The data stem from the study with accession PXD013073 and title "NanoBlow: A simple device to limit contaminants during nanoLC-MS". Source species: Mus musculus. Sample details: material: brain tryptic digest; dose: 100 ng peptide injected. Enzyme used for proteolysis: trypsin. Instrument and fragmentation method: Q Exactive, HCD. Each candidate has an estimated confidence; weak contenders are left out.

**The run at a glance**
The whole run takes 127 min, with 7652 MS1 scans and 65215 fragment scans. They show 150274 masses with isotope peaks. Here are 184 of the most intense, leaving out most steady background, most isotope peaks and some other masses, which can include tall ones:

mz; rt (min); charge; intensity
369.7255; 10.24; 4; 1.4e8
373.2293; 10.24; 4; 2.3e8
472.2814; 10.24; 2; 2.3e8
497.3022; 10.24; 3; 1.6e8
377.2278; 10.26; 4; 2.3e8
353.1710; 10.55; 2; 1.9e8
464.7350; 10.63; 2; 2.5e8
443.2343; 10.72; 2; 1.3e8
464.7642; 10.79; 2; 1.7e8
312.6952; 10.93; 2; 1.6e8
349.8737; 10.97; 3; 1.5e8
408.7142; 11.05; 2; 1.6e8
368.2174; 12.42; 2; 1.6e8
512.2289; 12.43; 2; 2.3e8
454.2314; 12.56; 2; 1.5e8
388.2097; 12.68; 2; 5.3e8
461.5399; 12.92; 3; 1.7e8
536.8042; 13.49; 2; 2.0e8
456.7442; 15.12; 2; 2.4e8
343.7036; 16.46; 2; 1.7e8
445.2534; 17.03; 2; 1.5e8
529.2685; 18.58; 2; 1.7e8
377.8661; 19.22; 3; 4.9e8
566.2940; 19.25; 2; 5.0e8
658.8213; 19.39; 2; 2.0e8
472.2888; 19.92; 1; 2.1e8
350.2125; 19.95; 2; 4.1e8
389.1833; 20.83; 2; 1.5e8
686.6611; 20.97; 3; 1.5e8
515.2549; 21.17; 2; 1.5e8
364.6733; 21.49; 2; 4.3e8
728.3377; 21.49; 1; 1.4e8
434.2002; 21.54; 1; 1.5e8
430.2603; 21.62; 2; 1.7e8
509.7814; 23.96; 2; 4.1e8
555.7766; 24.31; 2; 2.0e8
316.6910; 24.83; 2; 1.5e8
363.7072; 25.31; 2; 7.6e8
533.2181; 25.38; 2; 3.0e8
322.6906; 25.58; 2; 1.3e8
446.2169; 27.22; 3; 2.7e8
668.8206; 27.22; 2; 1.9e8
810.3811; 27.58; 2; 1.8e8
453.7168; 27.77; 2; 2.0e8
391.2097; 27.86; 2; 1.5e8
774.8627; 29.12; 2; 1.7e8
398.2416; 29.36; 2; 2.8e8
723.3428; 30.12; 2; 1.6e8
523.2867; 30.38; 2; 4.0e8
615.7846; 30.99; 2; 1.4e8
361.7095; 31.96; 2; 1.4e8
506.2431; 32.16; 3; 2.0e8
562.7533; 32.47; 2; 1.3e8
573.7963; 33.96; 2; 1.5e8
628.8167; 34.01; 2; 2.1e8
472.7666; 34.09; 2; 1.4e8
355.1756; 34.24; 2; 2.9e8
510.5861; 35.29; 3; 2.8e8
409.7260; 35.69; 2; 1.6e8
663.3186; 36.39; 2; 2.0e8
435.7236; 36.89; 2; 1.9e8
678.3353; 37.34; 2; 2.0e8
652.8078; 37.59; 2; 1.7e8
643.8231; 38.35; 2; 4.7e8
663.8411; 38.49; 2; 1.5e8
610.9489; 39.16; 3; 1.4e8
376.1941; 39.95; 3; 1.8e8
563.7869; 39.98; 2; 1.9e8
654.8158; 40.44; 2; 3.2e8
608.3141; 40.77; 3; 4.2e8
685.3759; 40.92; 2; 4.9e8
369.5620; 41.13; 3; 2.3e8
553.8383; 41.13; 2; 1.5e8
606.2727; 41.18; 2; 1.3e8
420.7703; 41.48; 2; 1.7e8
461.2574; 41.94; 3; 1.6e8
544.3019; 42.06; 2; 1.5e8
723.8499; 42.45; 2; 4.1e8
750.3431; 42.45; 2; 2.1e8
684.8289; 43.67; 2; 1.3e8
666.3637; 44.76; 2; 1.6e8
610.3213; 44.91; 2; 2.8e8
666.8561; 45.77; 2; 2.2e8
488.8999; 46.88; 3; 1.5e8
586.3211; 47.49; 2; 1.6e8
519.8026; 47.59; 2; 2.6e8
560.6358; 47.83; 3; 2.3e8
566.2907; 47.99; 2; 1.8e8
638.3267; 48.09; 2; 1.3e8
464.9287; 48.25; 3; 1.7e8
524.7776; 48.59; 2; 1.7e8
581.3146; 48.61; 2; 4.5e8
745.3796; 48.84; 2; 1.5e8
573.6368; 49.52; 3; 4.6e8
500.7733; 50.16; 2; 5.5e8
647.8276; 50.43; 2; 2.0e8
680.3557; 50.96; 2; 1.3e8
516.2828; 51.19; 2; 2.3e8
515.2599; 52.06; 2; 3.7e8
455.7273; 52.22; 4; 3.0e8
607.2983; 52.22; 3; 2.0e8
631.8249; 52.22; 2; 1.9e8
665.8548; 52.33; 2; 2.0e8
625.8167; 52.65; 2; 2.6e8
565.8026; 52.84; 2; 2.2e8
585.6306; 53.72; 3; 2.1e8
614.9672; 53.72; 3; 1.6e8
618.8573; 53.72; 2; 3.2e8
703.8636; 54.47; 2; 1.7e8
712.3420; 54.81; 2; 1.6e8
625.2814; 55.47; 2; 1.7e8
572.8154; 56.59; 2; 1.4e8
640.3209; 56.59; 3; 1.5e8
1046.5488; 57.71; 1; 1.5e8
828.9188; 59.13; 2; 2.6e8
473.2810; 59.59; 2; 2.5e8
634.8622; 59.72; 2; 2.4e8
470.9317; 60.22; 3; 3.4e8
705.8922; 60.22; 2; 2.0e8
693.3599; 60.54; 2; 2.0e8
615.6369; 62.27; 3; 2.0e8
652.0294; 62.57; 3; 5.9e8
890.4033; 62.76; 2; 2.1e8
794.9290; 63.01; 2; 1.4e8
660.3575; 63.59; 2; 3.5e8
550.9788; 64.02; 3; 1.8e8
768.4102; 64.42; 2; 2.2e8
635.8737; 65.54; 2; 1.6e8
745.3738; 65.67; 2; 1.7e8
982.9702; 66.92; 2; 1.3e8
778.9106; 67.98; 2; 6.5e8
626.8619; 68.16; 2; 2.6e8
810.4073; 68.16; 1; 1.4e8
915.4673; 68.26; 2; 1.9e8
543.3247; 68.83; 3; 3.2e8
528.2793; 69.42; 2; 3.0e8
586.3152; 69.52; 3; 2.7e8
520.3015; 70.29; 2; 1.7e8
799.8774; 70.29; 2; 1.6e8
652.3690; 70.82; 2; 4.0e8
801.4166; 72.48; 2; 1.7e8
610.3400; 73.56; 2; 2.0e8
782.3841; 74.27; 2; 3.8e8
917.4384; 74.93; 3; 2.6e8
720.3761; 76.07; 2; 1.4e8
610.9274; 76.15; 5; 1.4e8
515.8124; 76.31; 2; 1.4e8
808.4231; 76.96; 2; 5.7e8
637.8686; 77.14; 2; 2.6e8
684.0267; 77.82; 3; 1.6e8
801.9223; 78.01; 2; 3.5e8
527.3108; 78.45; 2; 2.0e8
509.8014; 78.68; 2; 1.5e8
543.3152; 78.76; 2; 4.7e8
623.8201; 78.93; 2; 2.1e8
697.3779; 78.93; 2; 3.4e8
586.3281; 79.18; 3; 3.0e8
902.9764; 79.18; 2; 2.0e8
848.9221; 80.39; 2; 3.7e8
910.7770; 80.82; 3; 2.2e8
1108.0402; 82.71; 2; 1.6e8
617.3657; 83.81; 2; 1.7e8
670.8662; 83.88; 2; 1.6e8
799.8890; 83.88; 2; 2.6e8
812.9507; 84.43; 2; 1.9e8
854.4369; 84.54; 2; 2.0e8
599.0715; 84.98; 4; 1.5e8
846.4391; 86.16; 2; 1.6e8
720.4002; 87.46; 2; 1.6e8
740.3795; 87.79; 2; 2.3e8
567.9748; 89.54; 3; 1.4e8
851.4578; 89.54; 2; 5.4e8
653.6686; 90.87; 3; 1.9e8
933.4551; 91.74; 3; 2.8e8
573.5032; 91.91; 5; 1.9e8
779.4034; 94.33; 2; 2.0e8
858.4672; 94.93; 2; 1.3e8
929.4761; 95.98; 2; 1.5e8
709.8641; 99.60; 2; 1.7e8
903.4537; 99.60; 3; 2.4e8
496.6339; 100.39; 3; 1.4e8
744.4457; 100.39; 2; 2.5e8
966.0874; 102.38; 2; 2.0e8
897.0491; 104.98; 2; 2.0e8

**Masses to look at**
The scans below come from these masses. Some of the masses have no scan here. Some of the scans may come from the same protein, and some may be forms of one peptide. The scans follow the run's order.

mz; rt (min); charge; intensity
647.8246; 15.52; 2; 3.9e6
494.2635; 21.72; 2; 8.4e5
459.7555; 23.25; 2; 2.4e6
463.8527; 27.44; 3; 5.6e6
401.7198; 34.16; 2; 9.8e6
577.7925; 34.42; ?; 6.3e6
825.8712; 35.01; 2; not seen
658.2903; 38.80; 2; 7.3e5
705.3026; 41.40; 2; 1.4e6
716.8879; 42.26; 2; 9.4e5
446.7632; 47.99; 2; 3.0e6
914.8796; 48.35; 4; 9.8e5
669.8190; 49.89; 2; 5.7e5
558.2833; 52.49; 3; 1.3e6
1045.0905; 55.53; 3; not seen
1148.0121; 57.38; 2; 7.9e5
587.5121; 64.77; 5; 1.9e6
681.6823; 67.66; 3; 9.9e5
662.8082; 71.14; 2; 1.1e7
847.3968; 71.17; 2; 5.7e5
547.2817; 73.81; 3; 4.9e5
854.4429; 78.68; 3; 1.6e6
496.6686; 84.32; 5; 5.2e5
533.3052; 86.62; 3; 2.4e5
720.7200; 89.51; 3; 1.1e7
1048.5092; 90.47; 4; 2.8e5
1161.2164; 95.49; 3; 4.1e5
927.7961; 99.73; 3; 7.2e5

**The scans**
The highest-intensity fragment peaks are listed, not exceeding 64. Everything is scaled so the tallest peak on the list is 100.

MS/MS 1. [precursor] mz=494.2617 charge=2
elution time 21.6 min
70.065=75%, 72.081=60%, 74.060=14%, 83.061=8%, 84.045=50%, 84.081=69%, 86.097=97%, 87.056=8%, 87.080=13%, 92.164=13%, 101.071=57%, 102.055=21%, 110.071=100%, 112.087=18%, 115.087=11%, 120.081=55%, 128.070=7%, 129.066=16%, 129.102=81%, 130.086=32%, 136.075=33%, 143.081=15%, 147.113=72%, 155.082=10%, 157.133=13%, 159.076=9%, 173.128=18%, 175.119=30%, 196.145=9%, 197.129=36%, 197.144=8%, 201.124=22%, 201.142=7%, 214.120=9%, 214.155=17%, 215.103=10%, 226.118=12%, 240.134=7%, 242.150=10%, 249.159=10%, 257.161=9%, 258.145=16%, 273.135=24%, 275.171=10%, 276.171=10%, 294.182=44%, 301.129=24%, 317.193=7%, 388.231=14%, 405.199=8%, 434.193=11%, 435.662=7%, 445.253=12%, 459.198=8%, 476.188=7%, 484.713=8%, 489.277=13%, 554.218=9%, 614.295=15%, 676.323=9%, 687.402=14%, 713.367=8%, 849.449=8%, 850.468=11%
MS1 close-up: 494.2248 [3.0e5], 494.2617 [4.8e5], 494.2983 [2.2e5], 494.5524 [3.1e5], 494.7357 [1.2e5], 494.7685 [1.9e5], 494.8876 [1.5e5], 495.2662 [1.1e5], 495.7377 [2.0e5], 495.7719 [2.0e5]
Peptide call: HYLAEVQK, 0.90
Assignments: imm(V) (72.081), imm(E-H2O) (84.045), imm(K-NH3) (84.081), imm(L/I) (86.097), imm(Q) (101.071), imm(E) (102.055), imm(H) (110.071), y1-H2O (129.102), y1-NH3 (130.086), imm(Y) (136.075), y1 (147.113), y2-H2O (257.161), y2-NH3 (258.145), a2 (273.135), y2 (275.171), b2 (301.129), b5 (614.295), y6 (687.402), b6 (713.367), y7 (850.468)

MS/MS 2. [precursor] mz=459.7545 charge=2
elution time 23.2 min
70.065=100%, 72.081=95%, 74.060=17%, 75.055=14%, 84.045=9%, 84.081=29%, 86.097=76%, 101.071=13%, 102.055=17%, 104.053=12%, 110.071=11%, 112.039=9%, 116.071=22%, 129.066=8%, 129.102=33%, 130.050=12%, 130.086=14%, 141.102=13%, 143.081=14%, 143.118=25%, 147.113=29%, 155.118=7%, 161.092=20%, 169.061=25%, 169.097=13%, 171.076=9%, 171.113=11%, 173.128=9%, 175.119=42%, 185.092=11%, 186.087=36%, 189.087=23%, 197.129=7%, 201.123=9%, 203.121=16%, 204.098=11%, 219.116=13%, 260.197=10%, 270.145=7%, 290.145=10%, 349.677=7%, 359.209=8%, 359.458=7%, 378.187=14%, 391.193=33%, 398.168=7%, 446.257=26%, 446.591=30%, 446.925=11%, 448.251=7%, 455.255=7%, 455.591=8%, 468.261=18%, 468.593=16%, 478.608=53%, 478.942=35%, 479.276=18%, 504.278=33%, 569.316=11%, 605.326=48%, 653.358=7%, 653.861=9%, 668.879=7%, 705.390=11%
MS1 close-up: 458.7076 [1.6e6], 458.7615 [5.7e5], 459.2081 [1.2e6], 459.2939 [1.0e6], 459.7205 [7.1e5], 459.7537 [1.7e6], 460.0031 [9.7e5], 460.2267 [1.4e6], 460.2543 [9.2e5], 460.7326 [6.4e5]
Peptide call: VNGSLSVSR, 0.60; else ANKTTDLR, 0.15
Different peptides fit this precursor.
Assignments for the leading candidate: imm(V) (72.081), imm(L/I) (86.097), y1 (175.119), y4 (448.251), y7 (705.390)

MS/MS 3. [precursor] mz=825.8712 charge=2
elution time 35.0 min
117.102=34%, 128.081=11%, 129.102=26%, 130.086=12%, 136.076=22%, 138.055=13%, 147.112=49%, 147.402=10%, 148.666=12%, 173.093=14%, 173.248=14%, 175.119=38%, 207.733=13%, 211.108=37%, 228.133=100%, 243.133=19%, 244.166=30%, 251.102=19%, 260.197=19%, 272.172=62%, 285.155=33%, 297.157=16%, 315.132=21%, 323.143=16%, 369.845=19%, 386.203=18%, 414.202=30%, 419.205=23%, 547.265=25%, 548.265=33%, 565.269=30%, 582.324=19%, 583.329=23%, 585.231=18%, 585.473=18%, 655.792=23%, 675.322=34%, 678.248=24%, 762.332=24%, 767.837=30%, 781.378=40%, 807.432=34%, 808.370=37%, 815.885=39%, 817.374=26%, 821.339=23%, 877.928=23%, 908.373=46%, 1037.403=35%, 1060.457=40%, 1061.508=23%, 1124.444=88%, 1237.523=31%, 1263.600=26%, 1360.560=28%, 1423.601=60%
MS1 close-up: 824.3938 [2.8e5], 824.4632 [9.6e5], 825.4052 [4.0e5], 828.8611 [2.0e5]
Peptide call: VQGELSESNC[Carbamidomethyl]GAM[Oxidation]PR, 0.99
Assignments: y1 (175.119), b2-NH3 (211.108), b2 (228.133), y2 (272.172), b3 (285.155), a4 (386.203), b4 (414.202), y3 (419.205), y5 (547.265), y7 (821.339), y8 (908.373), y9 (1037.403), y10 (1124.444), y11 (1237.523), y13 (1423.601)

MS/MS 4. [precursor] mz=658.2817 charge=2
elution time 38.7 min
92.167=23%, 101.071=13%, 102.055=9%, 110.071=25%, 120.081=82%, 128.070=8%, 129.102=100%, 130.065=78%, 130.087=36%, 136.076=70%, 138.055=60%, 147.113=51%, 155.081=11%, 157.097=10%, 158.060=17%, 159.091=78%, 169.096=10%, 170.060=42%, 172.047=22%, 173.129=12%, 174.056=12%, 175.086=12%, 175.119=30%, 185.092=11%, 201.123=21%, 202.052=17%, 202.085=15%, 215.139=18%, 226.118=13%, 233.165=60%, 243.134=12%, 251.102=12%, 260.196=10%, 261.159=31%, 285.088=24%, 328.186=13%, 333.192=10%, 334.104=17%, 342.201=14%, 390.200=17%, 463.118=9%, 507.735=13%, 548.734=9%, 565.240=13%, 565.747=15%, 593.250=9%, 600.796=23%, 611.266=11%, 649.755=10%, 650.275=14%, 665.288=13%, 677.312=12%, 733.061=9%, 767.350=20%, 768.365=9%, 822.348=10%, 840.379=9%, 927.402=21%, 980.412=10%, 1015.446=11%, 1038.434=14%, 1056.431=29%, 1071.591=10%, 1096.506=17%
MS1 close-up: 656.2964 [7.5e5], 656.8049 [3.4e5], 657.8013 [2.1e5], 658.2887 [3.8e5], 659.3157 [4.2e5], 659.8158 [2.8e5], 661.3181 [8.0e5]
Peptide call: unknown

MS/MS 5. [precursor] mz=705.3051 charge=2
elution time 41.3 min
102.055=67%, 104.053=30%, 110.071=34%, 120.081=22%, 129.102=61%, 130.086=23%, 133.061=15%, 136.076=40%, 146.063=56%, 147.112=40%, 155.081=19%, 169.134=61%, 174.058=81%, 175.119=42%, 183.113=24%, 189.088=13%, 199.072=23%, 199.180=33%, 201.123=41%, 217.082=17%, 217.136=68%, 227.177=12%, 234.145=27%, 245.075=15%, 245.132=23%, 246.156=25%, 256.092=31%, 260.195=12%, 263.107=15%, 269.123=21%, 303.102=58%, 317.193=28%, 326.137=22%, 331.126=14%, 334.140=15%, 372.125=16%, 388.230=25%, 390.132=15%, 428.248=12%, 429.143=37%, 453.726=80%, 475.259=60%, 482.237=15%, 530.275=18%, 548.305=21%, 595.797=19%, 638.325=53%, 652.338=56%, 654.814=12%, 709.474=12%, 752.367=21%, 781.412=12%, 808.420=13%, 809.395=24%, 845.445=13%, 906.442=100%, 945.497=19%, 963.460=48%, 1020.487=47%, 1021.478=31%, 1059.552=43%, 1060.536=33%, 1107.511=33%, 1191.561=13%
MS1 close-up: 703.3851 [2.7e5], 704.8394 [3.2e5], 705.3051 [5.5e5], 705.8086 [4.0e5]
Peptide call: [Acetyl]-MESGGPGNYSAAAR, 0.90
Assignments: imm(E) (102.055), imm(M) (104.053), imm(Y) (136.076), a1 (146.063), GP internal (155.081), b1 (174.058), y1 (175.119), ES-CO internal (189.088), ES-H2O internal (199.072), ES internal (217.082), y2 (246.156), PGN internal (269.123), b2 (303.102), y3 (317.193), ESGG internal (331.126), b3-H2O (372.125), y4 (388.230), b3 (390.132), b4-H2O (429.143), y9++ (453.726), y5 (475.259), y10++ (482.237), y6 (638.325), y7 (752.367), y8 (809.395), y9 (906.442), y10 (963.460), y11 (1020.487), y12 (1107.511)

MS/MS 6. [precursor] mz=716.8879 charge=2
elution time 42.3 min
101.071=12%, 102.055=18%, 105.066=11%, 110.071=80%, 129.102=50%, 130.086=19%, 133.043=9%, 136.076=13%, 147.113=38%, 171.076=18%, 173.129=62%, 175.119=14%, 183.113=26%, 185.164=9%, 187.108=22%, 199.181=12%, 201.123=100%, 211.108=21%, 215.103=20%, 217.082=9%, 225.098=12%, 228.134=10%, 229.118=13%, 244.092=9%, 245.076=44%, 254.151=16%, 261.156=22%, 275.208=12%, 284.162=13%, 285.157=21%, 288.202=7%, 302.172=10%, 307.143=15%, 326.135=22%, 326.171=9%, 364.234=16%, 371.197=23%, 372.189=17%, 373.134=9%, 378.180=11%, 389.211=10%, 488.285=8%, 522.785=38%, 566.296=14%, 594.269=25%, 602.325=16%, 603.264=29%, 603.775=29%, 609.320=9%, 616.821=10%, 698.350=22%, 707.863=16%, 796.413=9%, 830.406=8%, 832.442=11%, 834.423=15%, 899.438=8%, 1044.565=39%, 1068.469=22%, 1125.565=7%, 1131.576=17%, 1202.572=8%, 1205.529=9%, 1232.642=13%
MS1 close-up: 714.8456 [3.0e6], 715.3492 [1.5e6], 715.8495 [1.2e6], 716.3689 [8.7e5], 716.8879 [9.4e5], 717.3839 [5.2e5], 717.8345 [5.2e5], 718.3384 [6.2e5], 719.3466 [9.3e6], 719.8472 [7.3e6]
Peptide call: SLTSPLDDTEVKK, 0.99
Assignments: imm(E) (102.055), y1-H2O (129.102), y1-NH3 (130.086), y1 (147.113), a2 (173.129), b2-H2O (183.113), b2 (201.123), y2 (275.208), b3-H2O (284.162), b3 (302.172), PLD internal (326.171), b4-H2O (371.197), b4 (389.211), y9++ (522.785), y10++ (566.296), y11++ (616.821), y7 (834.423), y9 (1044.565), y10 (1131.576), y11 (1232.642)

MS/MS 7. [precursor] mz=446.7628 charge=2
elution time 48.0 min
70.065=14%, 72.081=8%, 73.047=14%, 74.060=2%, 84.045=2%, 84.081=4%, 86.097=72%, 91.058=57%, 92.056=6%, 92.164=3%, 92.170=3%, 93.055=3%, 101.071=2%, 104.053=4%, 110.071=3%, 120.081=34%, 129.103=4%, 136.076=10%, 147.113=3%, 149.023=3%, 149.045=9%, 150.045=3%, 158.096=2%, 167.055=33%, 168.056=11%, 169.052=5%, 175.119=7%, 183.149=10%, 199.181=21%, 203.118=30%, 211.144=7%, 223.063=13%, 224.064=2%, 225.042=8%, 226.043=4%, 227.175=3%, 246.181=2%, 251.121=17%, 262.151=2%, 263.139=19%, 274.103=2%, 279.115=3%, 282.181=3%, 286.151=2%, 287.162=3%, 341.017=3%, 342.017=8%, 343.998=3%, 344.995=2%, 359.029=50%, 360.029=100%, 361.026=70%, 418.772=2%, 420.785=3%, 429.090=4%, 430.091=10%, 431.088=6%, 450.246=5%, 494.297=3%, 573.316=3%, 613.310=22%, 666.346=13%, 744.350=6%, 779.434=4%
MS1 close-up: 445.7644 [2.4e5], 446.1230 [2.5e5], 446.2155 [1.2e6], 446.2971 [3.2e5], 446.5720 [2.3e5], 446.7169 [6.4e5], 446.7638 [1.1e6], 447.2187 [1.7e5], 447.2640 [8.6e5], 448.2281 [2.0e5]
Peptide call: IIGDTFVK, 0.55
Assignments: imm(V) (72.081), imm(T) (74.060), imm(K-NH3) (84.081), imm(L/I) (86.097), imm(F) (120.081), y1-H2O (129.103), y1 (147.113), a2 (199.181), b2 (227.175), y2 (246.181), GDT internal (274.103), y4 (494.297), y6 (666.346), y7 (779.434)

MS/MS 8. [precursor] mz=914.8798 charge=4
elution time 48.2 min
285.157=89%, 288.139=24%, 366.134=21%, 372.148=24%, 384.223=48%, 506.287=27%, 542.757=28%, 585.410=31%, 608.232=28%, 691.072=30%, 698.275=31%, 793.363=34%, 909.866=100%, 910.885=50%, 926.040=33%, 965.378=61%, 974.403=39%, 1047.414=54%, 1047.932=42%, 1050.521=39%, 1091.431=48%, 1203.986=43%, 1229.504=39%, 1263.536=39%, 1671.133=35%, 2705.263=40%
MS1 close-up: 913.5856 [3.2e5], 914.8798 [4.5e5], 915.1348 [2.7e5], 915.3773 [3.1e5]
Peptide call: AVNVSEESEWTENSFQ[Deamidated]GGQEDGGDDKETHGEC[Carbamidomethyl]K, 0.55
Assignments: b3 (285.157), b4 (384.223), y17++ (909.866), y18-H2O++ (965.378), y18++ (974.403), y19++ (1047.932), y20++ (1091.431), y22-H2O++ (1203.986)

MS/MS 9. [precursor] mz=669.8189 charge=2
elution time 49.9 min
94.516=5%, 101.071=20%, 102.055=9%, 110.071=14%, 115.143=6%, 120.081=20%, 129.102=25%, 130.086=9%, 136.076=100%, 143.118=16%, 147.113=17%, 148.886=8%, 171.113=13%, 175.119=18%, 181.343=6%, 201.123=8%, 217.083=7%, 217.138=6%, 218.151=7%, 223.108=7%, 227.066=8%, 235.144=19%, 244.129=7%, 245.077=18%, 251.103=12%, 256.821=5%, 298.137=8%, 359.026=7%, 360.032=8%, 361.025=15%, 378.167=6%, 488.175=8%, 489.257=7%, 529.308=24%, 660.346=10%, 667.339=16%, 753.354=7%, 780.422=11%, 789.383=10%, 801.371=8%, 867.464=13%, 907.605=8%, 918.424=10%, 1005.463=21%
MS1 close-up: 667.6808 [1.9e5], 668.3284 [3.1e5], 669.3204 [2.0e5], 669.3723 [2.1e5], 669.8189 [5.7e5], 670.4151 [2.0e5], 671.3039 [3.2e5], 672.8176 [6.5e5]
Peptide call: GIYSEEMPSVAR, 0.99
Assignments: imm(E) (102.055), imm(Y) (136.076), a2 (143.118), b2 (171.113), y1 (175.119), y5 (529.308), y6 (660.346), y7 (789.383), y8 (918.424), y9 (1005.463)

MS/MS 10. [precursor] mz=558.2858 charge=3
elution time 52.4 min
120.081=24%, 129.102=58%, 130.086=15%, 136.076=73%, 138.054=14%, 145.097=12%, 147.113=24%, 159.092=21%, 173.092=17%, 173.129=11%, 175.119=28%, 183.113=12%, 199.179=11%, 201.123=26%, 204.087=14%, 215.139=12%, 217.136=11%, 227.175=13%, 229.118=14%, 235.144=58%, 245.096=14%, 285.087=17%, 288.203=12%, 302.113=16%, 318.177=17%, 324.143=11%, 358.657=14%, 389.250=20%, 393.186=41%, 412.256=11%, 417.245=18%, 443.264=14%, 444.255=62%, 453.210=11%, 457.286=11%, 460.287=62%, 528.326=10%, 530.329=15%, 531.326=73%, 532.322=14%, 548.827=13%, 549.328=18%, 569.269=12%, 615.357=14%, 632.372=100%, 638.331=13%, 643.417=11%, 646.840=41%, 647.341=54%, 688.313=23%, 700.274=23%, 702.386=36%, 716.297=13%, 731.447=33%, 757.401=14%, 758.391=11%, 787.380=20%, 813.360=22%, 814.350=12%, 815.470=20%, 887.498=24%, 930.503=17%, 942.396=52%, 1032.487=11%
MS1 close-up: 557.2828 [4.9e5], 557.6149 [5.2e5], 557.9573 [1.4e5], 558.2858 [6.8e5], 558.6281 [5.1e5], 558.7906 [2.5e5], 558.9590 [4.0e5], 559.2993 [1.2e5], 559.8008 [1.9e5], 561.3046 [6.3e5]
Peptide call: LDSHSC[Carbamidomethyl]LEVTAATLR, 0.99
Assignments: y1 (175.119), a2 (201.123), b2 (229.118), y2 (288.203), y3 (389.250), y4-NH3 (443.264), b4 (453.210), y4 (460.287), y5 (531.326), y6 (632.372), b6 (700.274), y7 (731.447), b7 (813.360), b8 (942.396)

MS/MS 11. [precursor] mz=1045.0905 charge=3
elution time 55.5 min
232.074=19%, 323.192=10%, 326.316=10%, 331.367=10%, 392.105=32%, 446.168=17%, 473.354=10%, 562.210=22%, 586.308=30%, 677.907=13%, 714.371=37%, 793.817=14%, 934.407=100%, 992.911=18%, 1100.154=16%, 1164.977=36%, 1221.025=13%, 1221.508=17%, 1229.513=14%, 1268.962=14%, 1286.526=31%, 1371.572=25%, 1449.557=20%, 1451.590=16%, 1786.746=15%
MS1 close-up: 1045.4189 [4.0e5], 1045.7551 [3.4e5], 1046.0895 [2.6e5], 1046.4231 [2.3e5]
Peptide call: C[Carbamidomethyl]AC[Carbamidomethyl]GLDQSC[Carbamidomethyl]VDPALHC[Carbamidomethyl]NC[Carbamidomethyl]DADQPQWR, 0.90
Assignments: b2 (232.074), b3 (392.105), C[Carbamidomethyl]GLD internal (446.168), b5 (562.210), y4 (586.308), y5 (714.371), y12++ (793.817), y15++ (934.407), y19++ (1164.977), y21++ (1286.526), y23++ (1371.572), y11 (1449.557), y24++ (1451.590)

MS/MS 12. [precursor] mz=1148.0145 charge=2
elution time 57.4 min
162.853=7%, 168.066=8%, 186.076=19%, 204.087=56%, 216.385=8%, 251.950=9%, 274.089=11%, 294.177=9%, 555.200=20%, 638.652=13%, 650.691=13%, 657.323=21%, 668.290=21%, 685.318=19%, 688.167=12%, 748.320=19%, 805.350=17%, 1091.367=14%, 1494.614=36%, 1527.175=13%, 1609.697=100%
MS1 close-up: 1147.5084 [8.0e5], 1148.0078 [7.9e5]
Peptide call: unassigned

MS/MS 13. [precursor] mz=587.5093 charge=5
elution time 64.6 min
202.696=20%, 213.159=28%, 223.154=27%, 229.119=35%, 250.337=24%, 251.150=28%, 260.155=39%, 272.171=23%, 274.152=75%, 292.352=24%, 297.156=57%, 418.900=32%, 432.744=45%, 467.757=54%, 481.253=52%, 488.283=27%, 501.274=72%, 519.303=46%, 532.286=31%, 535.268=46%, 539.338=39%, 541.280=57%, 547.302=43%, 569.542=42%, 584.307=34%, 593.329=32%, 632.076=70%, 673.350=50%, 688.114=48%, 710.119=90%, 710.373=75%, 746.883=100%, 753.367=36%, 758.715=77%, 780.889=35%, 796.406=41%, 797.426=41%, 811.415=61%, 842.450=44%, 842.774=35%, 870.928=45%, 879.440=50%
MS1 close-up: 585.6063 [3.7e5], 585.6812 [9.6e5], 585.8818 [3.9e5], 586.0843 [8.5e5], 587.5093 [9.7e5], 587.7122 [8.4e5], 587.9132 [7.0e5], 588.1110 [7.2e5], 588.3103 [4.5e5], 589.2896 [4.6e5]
Peptide call: PAQLHIGFQALHQFC[Carbamidomethyl]ALHNQPPRPR, 0.90
Assignments: LH-CO internal (223.154), LH internal (251.150), y2 (272.171), b5++ (274.152), b3 (297.156), b8++ (432.744), b13+++ (481.253), y8++ (501.274), a5 (519.303), b10++ (532.286), b5 (547.302), y10++ (593.329), y11++ (673.350), y12++ (746.883), y19+++ (758.715), y20+++ (796.406), y14-NH3++ (870.928), y14++ (879.440)

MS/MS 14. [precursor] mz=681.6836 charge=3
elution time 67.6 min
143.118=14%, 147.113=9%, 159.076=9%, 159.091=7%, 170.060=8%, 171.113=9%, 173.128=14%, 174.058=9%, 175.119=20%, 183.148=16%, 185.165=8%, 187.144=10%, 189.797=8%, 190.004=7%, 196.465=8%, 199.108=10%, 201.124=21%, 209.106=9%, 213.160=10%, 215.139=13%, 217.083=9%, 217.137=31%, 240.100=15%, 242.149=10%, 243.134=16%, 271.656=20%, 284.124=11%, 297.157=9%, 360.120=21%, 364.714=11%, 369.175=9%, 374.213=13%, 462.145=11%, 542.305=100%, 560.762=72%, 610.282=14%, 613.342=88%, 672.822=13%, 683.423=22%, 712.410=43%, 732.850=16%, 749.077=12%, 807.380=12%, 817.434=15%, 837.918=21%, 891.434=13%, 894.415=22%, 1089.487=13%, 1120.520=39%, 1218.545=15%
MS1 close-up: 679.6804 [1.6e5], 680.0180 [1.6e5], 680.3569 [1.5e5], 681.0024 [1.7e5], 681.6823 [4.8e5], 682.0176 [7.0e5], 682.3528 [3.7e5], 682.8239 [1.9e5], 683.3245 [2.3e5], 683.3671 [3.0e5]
Peptide call: SALNSESASELELVAPAQAR, 0.90
Assignments: b2 (159.076), y1 (175.119), y5++ (271.656), PAQ internal (297.157), b4-NH3 (369.175), y3 (374.213), y5 (542.305), y6 (613.342), y7 (712.410), b12 (1218.545)

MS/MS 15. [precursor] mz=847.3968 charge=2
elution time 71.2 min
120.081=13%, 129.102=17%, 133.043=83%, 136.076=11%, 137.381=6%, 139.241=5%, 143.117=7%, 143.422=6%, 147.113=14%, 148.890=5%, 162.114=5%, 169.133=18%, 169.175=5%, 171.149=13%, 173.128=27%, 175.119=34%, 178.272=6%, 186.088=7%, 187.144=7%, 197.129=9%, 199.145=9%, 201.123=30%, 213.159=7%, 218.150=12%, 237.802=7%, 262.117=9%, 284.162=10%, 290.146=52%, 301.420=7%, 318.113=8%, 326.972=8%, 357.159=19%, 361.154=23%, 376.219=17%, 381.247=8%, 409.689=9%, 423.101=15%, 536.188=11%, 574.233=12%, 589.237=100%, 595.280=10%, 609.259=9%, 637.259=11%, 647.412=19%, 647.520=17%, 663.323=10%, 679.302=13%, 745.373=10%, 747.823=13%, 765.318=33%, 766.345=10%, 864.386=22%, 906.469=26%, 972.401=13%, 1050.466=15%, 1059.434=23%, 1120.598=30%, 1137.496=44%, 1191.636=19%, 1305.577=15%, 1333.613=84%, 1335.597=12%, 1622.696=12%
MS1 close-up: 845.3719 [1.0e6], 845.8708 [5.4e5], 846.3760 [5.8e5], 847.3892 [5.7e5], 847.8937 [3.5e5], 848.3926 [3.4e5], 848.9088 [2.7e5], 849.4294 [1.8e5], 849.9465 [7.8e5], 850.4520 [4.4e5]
Peptide call: SLC[Carbamidomethyl]PVSWVSAW[Oxidation]DDR, 0.70
Assignments: imm(C(cam)) (133.043), PV-CO internal (169.133), a2 (173.128), y1 (175.119), PV internal (197.129), b2 (201.123), PVS internal (284.162), y2 (290.146), C[Carbamidomethyl]PV internal (357.159), b3 (361.154), y4-H2O (589.237), y6 (765.318), y7 (864.386), y8 (1050.466), y9 (1137.496), y11 (1333.613)

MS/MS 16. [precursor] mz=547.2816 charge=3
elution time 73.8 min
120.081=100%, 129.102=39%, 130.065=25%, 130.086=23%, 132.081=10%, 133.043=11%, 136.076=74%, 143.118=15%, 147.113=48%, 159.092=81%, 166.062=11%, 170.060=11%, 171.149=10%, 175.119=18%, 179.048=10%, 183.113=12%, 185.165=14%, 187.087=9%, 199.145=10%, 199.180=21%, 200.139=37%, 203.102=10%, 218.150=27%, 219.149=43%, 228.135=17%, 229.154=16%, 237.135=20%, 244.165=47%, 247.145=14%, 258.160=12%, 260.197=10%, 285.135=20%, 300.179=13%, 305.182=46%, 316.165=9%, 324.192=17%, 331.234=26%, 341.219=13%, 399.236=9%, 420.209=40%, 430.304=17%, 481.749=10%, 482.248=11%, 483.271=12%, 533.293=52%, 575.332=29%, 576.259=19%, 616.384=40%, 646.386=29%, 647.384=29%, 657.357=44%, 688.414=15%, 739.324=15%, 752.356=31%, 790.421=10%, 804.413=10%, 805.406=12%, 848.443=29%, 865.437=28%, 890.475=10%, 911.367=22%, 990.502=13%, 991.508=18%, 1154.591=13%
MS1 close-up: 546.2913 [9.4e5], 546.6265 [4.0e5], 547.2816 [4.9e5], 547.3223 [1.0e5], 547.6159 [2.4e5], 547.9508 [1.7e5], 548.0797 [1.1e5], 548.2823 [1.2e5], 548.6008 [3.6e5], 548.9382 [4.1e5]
Peptide call: FHGYAYDGIWVIAK, 0.99
Assignments: imm(F) (120.081), y1-H2O (129.102), y1-NH3 (130.086), imm(Y) (136.076), y1 (147.113), imm(W) (159.092), y2-H2O (200.139), y2 (218.150), b2 (285.135), y5-NH3++ (300.179), y3 (331.234), y4 (430.304), b5 (576.259), y5 (616.384), b6 (739.324), b8 (911.367)

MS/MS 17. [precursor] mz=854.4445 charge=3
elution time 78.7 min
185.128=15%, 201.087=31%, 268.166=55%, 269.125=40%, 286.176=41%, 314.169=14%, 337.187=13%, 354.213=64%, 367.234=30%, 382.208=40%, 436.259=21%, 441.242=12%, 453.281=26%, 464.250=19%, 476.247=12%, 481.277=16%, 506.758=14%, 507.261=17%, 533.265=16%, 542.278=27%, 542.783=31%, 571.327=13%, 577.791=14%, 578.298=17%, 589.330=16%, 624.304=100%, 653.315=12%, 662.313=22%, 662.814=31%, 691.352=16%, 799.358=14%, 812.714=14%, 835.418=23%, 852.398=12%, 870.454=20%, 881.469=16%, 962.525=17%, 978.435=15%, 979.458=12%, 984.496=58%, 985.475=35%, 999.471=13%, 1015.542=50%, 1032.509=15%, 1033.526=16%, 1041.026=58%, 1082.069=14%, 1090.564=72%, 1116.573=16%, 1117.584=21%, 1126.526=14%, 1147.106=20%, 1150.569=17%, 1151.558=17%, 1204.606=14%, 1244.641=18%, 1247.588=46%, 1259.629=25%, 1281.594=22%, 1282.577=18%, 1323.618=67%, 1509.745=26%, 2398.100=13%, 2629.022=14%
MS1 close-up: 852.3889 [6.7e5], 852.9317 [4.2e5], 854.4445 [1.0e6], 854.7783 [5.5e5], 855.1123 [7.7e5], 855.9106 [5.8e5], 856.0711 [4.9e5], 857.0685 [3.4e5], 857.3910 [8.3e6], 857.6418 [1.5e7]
Peptide call: GPNIVLSEELAGHQTPITDIATER, 0.90
Assignments: IAT-H2O internal (268.166), b3 (269.125), IAT internal (286.176), ELA internal (314.169), a4 (354.213), b4 (382.208), a5 (453.281), b5-NH3 (464.250), y4 (476.247), b5 (481.277), y5-H2O (571.327), y5 (589.330), y12++ (691.352), b17-NH3++ (870.454), y18++ (984.496), y9 (1015.542), y19-NH3++ (1032.509), y19++ (1041.026), y20++ (1090.564), y21++ (1147.106), y11 (1244.641)

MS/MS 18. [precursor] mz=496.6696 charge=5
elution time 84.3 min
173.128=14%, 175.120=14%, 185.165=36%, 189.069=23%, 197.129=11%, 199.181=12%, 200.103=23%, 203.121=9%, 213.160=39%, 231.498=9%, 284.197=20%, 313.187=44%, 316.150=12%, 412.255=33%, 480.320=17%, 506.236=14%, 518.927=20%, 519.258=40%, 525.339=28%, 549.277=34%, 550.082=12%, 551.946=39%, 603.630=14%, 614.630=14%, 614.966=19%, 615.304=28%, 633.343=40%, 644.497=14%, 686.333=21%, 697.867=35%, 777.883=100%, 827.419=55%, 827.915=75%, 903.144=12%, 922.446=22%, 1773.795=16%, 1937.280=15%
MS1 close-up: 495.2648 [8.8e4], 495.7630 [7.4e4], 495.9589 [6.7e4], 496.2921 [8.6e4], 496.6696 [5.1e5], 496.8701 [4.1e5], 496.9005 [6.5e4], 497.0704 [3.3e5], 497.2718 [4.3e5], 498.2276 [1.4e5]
Peptide call: VLAQLLGMVC[Carbamidomethyl]EVRPQVHPNYR, 0.99
Assignments: y1 (175.120), a2 (185.165), GM internal (189.069), AQ internal (200.103), b2 (213.160), b3 (284.197), LAQ internal (313.187), b4 (412.255), y12+++ (518.927), b5 (525.339), y4 (549.277), y13+++ (551.946), y15+++ (614.630), y15+++ M+1 (614.966), y15+++ M+2 (615.304), y10++ (633.343), y5 (686.333), y11++ (697.867), y12++ (777.883), y13++ (827.419), y13++ M+1 (827.915)

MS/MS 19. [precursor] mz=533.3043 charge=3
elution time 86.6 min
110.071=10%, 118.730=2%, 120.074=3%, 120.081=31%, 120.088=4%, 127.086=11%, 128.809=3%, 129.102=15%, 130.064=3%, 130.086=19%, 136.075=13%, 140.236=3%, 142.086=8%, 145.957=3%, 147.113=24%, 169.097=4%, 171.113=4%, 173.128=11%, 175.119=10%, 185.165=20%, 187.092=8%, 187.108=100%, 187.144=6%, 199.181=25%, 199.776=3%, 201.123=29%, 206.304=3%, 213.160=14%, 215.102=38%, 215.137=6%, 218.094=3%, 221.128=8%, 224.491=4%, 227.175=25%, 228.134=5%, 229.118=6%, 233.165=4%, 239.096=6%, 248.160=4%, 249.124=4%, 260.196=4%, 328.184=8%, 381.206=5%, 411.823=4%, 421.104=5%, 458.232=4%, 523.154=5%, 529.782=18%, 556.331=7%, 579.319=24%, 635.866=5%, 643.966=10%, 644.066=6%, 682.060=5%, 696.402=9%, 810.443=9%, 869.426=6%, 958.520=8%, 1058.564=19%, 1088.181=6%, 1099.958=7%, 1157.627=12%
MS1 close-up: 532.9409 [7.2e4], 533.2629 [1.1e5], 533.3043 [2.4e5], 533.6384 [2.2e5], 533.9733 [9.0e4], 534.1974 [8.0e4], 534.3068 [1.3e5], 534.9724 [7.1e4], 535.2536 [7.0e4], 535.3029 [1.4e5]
Peptide call: DVLLVTFNHLDAIK, 0.99
Assignments: imm(H) (110.071), imm(F) (120.081), y1-H2O (129.102), y1-NH3 (130.086), y1 (147.113), VT-CO internal (173.128), VL-CO internal (185.165), a2 (187.108), LL-CO internal (199.181), VT internal (201.123), VL internal (213.160), b2 (215.102), TF-CO internal (221.128), LL internal (227.175), LD internal (229.118), TF internal (249.124), y2 (260.196), b3 (328.184), y9++ (529.782), y10++ (579.319), y11++ (635.866), y6 (696.402), y7 (810.443), y9 (1058.564), y10 (1157.627)

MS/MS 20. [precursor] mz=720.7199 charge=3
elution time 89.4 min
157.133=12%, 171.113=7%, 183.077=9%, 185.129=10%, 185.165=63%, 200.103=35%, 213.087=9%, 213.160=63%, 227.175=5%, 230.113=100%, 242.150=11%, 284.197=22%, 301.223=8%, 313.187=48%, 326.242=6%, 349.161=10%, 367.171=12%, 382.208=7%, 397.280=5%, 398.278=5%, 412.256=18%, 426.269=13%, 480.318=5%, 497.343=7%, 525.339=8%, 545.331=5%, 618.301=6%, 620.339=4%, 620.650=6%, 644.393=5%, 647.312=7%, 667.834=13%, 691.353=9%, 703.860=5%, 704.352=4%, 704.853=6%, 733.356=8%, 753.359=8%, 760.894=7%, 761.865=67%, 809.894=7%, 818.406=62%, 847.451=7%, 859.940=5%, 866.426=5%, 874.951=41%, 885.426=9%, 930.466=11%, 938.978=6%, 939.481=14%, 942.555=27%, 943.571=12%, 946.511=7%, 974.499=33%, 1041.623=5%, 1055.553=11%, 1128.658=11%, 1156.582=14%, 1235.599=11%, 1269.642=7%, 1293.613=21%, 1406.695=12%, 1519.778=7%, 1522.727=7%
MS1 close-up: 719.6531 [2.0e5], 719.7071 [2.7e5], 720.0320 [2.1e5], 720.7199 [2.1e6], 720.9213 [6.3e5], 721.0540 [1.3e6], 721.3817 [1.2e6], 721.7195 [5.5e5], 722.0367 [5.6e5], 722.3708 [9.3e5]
Relative to scan 18, the neutral mass is about 319.17 Da lighter. Shared peaks include scan 18's b2, b3, b4 and b5. Moved by the same mass, divided by the ion's charge: scan 18's y12++ to 618.301 (y10++ here), y13++ to 667.834 (y11++ here).
Peptide call: VLAQLLGMVC[Carbamidomethyl]EVRPQVHPN, 0.99
Assignments: LA-CO internal (157.133), LG internal (171.113), LA internal (185.129), a2 (185.165), AQ internal (200.103), y2-NH3 (213.087), b2 (213.160), LL internal (227.175), y2 (230.113), QL internal (242.150), b3 (284.197), LAQ internal (313.187), y3-H2O (349.161), y3 (367.171), b4 (412.256), LAQL internal (426.269), a5 (497.343), b5 (525.339), y10++ (618.301), y11++ (667.834), y6 (691.353), y12++ (733.356), y13-NH3++ (753.359), y13++ (761.865), y14-NH3++ (809.894), y14++ (818.406), y7 (847.451), y15++ (874.951), y16-NH3++ (930.466), y16++ (938.978), y17++ (974.499), y10 (1235.599), y13 (1522.727)

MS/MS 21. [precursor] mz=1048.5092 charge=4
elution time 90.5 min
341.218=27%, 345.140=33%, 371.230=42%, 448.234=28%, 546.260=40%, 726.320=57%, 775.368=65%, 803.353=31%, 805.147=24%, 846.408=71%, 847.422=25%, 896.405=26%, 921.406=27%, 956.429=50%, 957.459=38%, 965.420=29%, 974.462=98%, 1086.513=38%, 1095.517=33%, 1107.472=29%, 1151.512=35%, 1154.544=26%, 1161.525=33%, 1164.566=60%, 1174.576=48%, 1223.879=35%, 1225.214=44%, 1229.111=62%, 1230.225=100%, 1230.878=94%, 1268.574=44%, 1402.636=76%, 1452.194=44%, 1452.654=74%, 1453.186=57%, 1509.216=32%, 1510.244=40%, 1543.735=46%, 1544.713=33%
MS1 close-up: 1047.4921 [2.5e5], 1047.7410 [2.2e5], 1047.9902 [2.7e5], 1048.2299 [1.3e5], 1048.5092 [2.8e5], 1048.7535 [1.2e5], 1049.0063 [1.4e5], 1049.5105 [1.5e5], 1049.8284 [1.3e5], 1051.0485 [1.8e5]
Peptide call: LNLFTTDEEEEHAALSRPEELSYEVISIQATQDQQR with an M+1 precursor, 0.30
Assignments: b3 (341.218), TQD internal (345.140), y4 (546.260), y6 (775.368), y7 (846.408), y8 (974.462), y10 (1174.576), b24++ (1402.636), b25++ (1452.194), b27-NH3++ (1543.735)

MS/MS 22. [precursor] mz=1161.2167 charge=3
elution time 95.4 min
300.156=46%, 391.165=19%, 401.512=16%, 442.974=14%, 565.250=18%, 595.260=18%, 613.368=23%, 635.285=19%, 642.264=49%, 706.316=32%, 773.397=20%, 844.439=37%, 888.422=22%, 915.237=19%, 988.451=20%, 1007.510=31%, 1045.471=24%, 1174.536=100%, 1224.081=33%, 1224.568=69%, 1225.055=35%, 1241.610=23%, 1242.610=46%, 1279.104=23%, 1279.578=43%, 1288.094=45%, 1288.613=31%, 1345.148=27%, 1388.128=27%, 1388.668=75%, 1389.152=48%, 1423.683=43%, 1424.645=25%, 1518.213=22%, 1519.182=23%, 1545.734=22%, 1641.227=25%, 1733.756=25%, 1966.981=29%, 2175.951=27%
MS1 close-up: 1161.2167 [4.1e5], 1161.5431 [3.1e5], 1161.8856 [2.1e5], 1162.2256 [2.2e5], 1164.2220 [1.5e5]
Peptide call: IADFGMASLQVGDSLLETSC[Carbamidomethyl]GSPHYAC[Carbamidomethyl]PEVIR with an M+1 precursor, 0.80; else IADFGMASLQ[Deamidated]VGDSLLETSC[Carbamidomethyl]GSPHYAC[Carbamidomethyl]PEVIR, 0.05
Either deamidation, or the instrument picked a heavier isotope.
Assignments for the leading candidate: b3 (300.156), y5 (613.368), b6 (635.285), b7 (706.316), y6 (773.397), y7 (844.439), b9-H2O (888.422), y17++ (988.451), y8 (1007.510), y21++ (1174.536), y22++ (1224.081), y10-NH3 (1224.568), y10 (1241.610), y10 M+1 (1242.610), y23-H2O++ (1279.104), y23-NH3++ (1279.578), y23++ (1288.094), b13-NH3 (1288.613), y26++ (1423.683), y15 (1733.756)

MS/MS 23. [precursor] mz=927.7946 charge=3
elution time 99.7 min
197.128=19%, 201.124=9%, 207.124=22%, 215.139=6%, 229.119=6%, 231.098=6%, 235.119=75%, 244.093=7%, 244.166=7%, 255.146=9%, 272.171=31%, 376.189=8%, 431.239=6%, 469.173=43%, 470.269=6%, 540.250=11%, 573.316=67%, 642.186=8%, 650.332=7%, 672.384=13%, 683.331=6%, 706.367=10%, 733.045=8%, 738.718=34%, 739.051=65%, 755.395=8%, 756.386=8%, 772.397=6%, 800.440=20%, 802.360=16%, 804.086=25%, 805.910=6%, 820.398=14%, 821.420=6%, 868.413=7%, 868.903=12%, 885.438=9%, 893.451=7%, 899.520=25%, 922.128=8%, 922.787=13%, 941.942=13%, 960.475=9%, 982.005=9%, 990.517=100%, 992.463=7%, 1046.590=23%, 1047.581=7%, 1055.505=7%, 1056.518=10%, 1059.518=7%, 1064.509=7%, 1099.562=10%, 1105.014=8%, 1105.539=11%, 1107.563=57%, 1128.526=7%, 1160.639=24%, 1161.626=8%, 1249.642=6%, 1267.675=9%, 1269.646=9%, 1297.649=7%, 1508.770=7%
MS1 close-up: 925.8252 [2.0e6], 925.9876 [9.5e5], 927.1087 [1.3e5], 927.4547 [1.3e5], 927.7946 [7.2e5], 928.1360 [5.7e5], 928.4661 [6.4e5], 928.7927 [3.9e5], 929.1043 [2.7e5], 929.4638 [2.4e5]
Peptide call: C[Pyro-carbamidomethyl]LDPVPHPINFGGPHNFVQVPGFPR, 0.70
Assignments: PV internal (197.128), LD-CO internal (201.124), PH-CO internal (207.124), LD internal (229.119), PH internal (235.119), y2-NH3 (255.146), y2 (272.171), PVPH internal (431.239), b4 (469.173), y5 (573.316), y6 (672.384), PHPINF internal (706.367), y7 (800.440), b7 (802.360), b16++ (868.413), y16++ (885.438), y8 (899.520), precursor-NH3+++ (922.128), b17++ (941.942), y18-NH3++ (982.005), y18++ (990.517), y9 (1046.590), b19++ (1055.505), y20++ (1107.563), y10 (1160.639), y14 (1508.770)

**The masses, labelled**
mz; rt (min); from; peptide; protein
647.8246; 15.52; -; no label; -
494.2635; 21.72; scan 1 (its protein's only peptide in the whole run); HYLAEVQK; Chkb (rests on one peptide)
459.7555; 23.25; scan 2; VNGSLSVSR (uncertain); Ppm1e, if the peptide is right
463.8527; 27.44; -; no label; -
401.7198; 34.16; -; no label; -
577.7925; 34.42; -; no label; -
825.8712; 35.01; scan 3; VQGELSESNC[Carbamidomethyl]GAM[Oxidation]PR; Cntnap1
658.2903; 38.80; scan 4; no label; -
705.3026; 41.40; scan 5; [Acetyl]-MESGGPGNYSAAAR; Rnpep
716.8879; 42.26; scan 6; SLTSPLDDTEVKK; Vapb
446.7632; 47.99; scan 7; IIGDTFVK (uncertain); Gmps, if the peptide is right
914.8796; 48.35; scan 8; AVNVSEESEWTENSFQ[Deamidated]GGQEDGGDDKETHGEC[Carbamidomethyl]K (uncertain); Ppm1e, if the peptide is right
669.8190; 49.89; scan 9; GIYSEEMPSVAR; Kiaa1549
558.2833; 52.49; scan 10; LDSHSC[Carbamidomethyl]LEVTAATLR; Rnpep
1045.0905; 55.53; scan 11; C[Carbamidomethyl]AC[Carbamidomethyl]GLDQSC[Carbamidomethyl]VDPALHC[Carbamidomethyl]NC[Carbamidomethyl]DADQPQWR; Cntnap1
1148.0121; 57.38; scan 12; no label; -
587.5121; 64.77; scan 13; PAQLHIGFQALHQFC[Carbamidomethyl]ALHNQPPRPR; Uba1
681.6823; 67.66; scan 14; SALNSESASELELVAPAQAR; Pex5l
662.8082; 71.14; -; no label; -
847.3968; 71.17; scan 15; SLC[Carbamidomethyl]PVSWVSAW[Oxidation]DDR (uncertain); Cox6b1, if the peptide is right
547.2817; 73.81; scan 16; FHGYAYDGIWVIAK; Gabbr2
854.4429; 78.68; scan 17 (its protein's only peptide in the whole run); GPNIVLSEELAGHQTPITDIATER; Wdr54 (rests on one peptide)
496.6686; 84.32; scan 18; VLAQLLGMVC[Carbamidomethyl]EVRPQVHPNYR; Atp6v1g2
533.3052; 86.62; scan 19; DVLLVTFNHLDAIK; Oscp1
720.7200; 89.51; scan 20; VLAQLLGMVC[Carbamidomethyl]EVRPQVHPN; Atp6v1g2
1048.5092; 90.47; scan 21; LNLFTTDEEEEHAALSRPEELSYEVISIQATQDQQR with an M+1 precursor (only a guess); Oscp1, if the peptide is right
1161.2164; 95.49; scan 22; IADFGMASLQVGDSLLETSC[Carbamidomethyl]GSPHYAC[Carbamidomethyl]PEVIR with an M+1 precursor (uncertain); Brsk2
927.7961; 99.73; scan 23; C[Pyro-carbamidomethyl]LDPVPHPINFGGPHNFVQVPGFPR (uncertain); Cntnap1, if the peptide is right

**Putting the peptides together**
- Scans 3 and 11: 2 peptides of Contactin-associated protein 1 (Cntnap1, O54991). These scans cover residues 716-741 and 1242-1256 of its 1385 residues. Scan 23 may belong here too.
- Scans 5 and 10: 2 peptides of Aminopeptidase B (Rnpep, Q8VCT3). These scans cover residues 1-14 and 80-94 of its 650 residues.
- Scans 18 and 20: 2 peptides of V-type proton ATPase subunit G 2 (Atp6v1g2, Q9WTT4). These scans cover residues 95-115 of its 118 residues.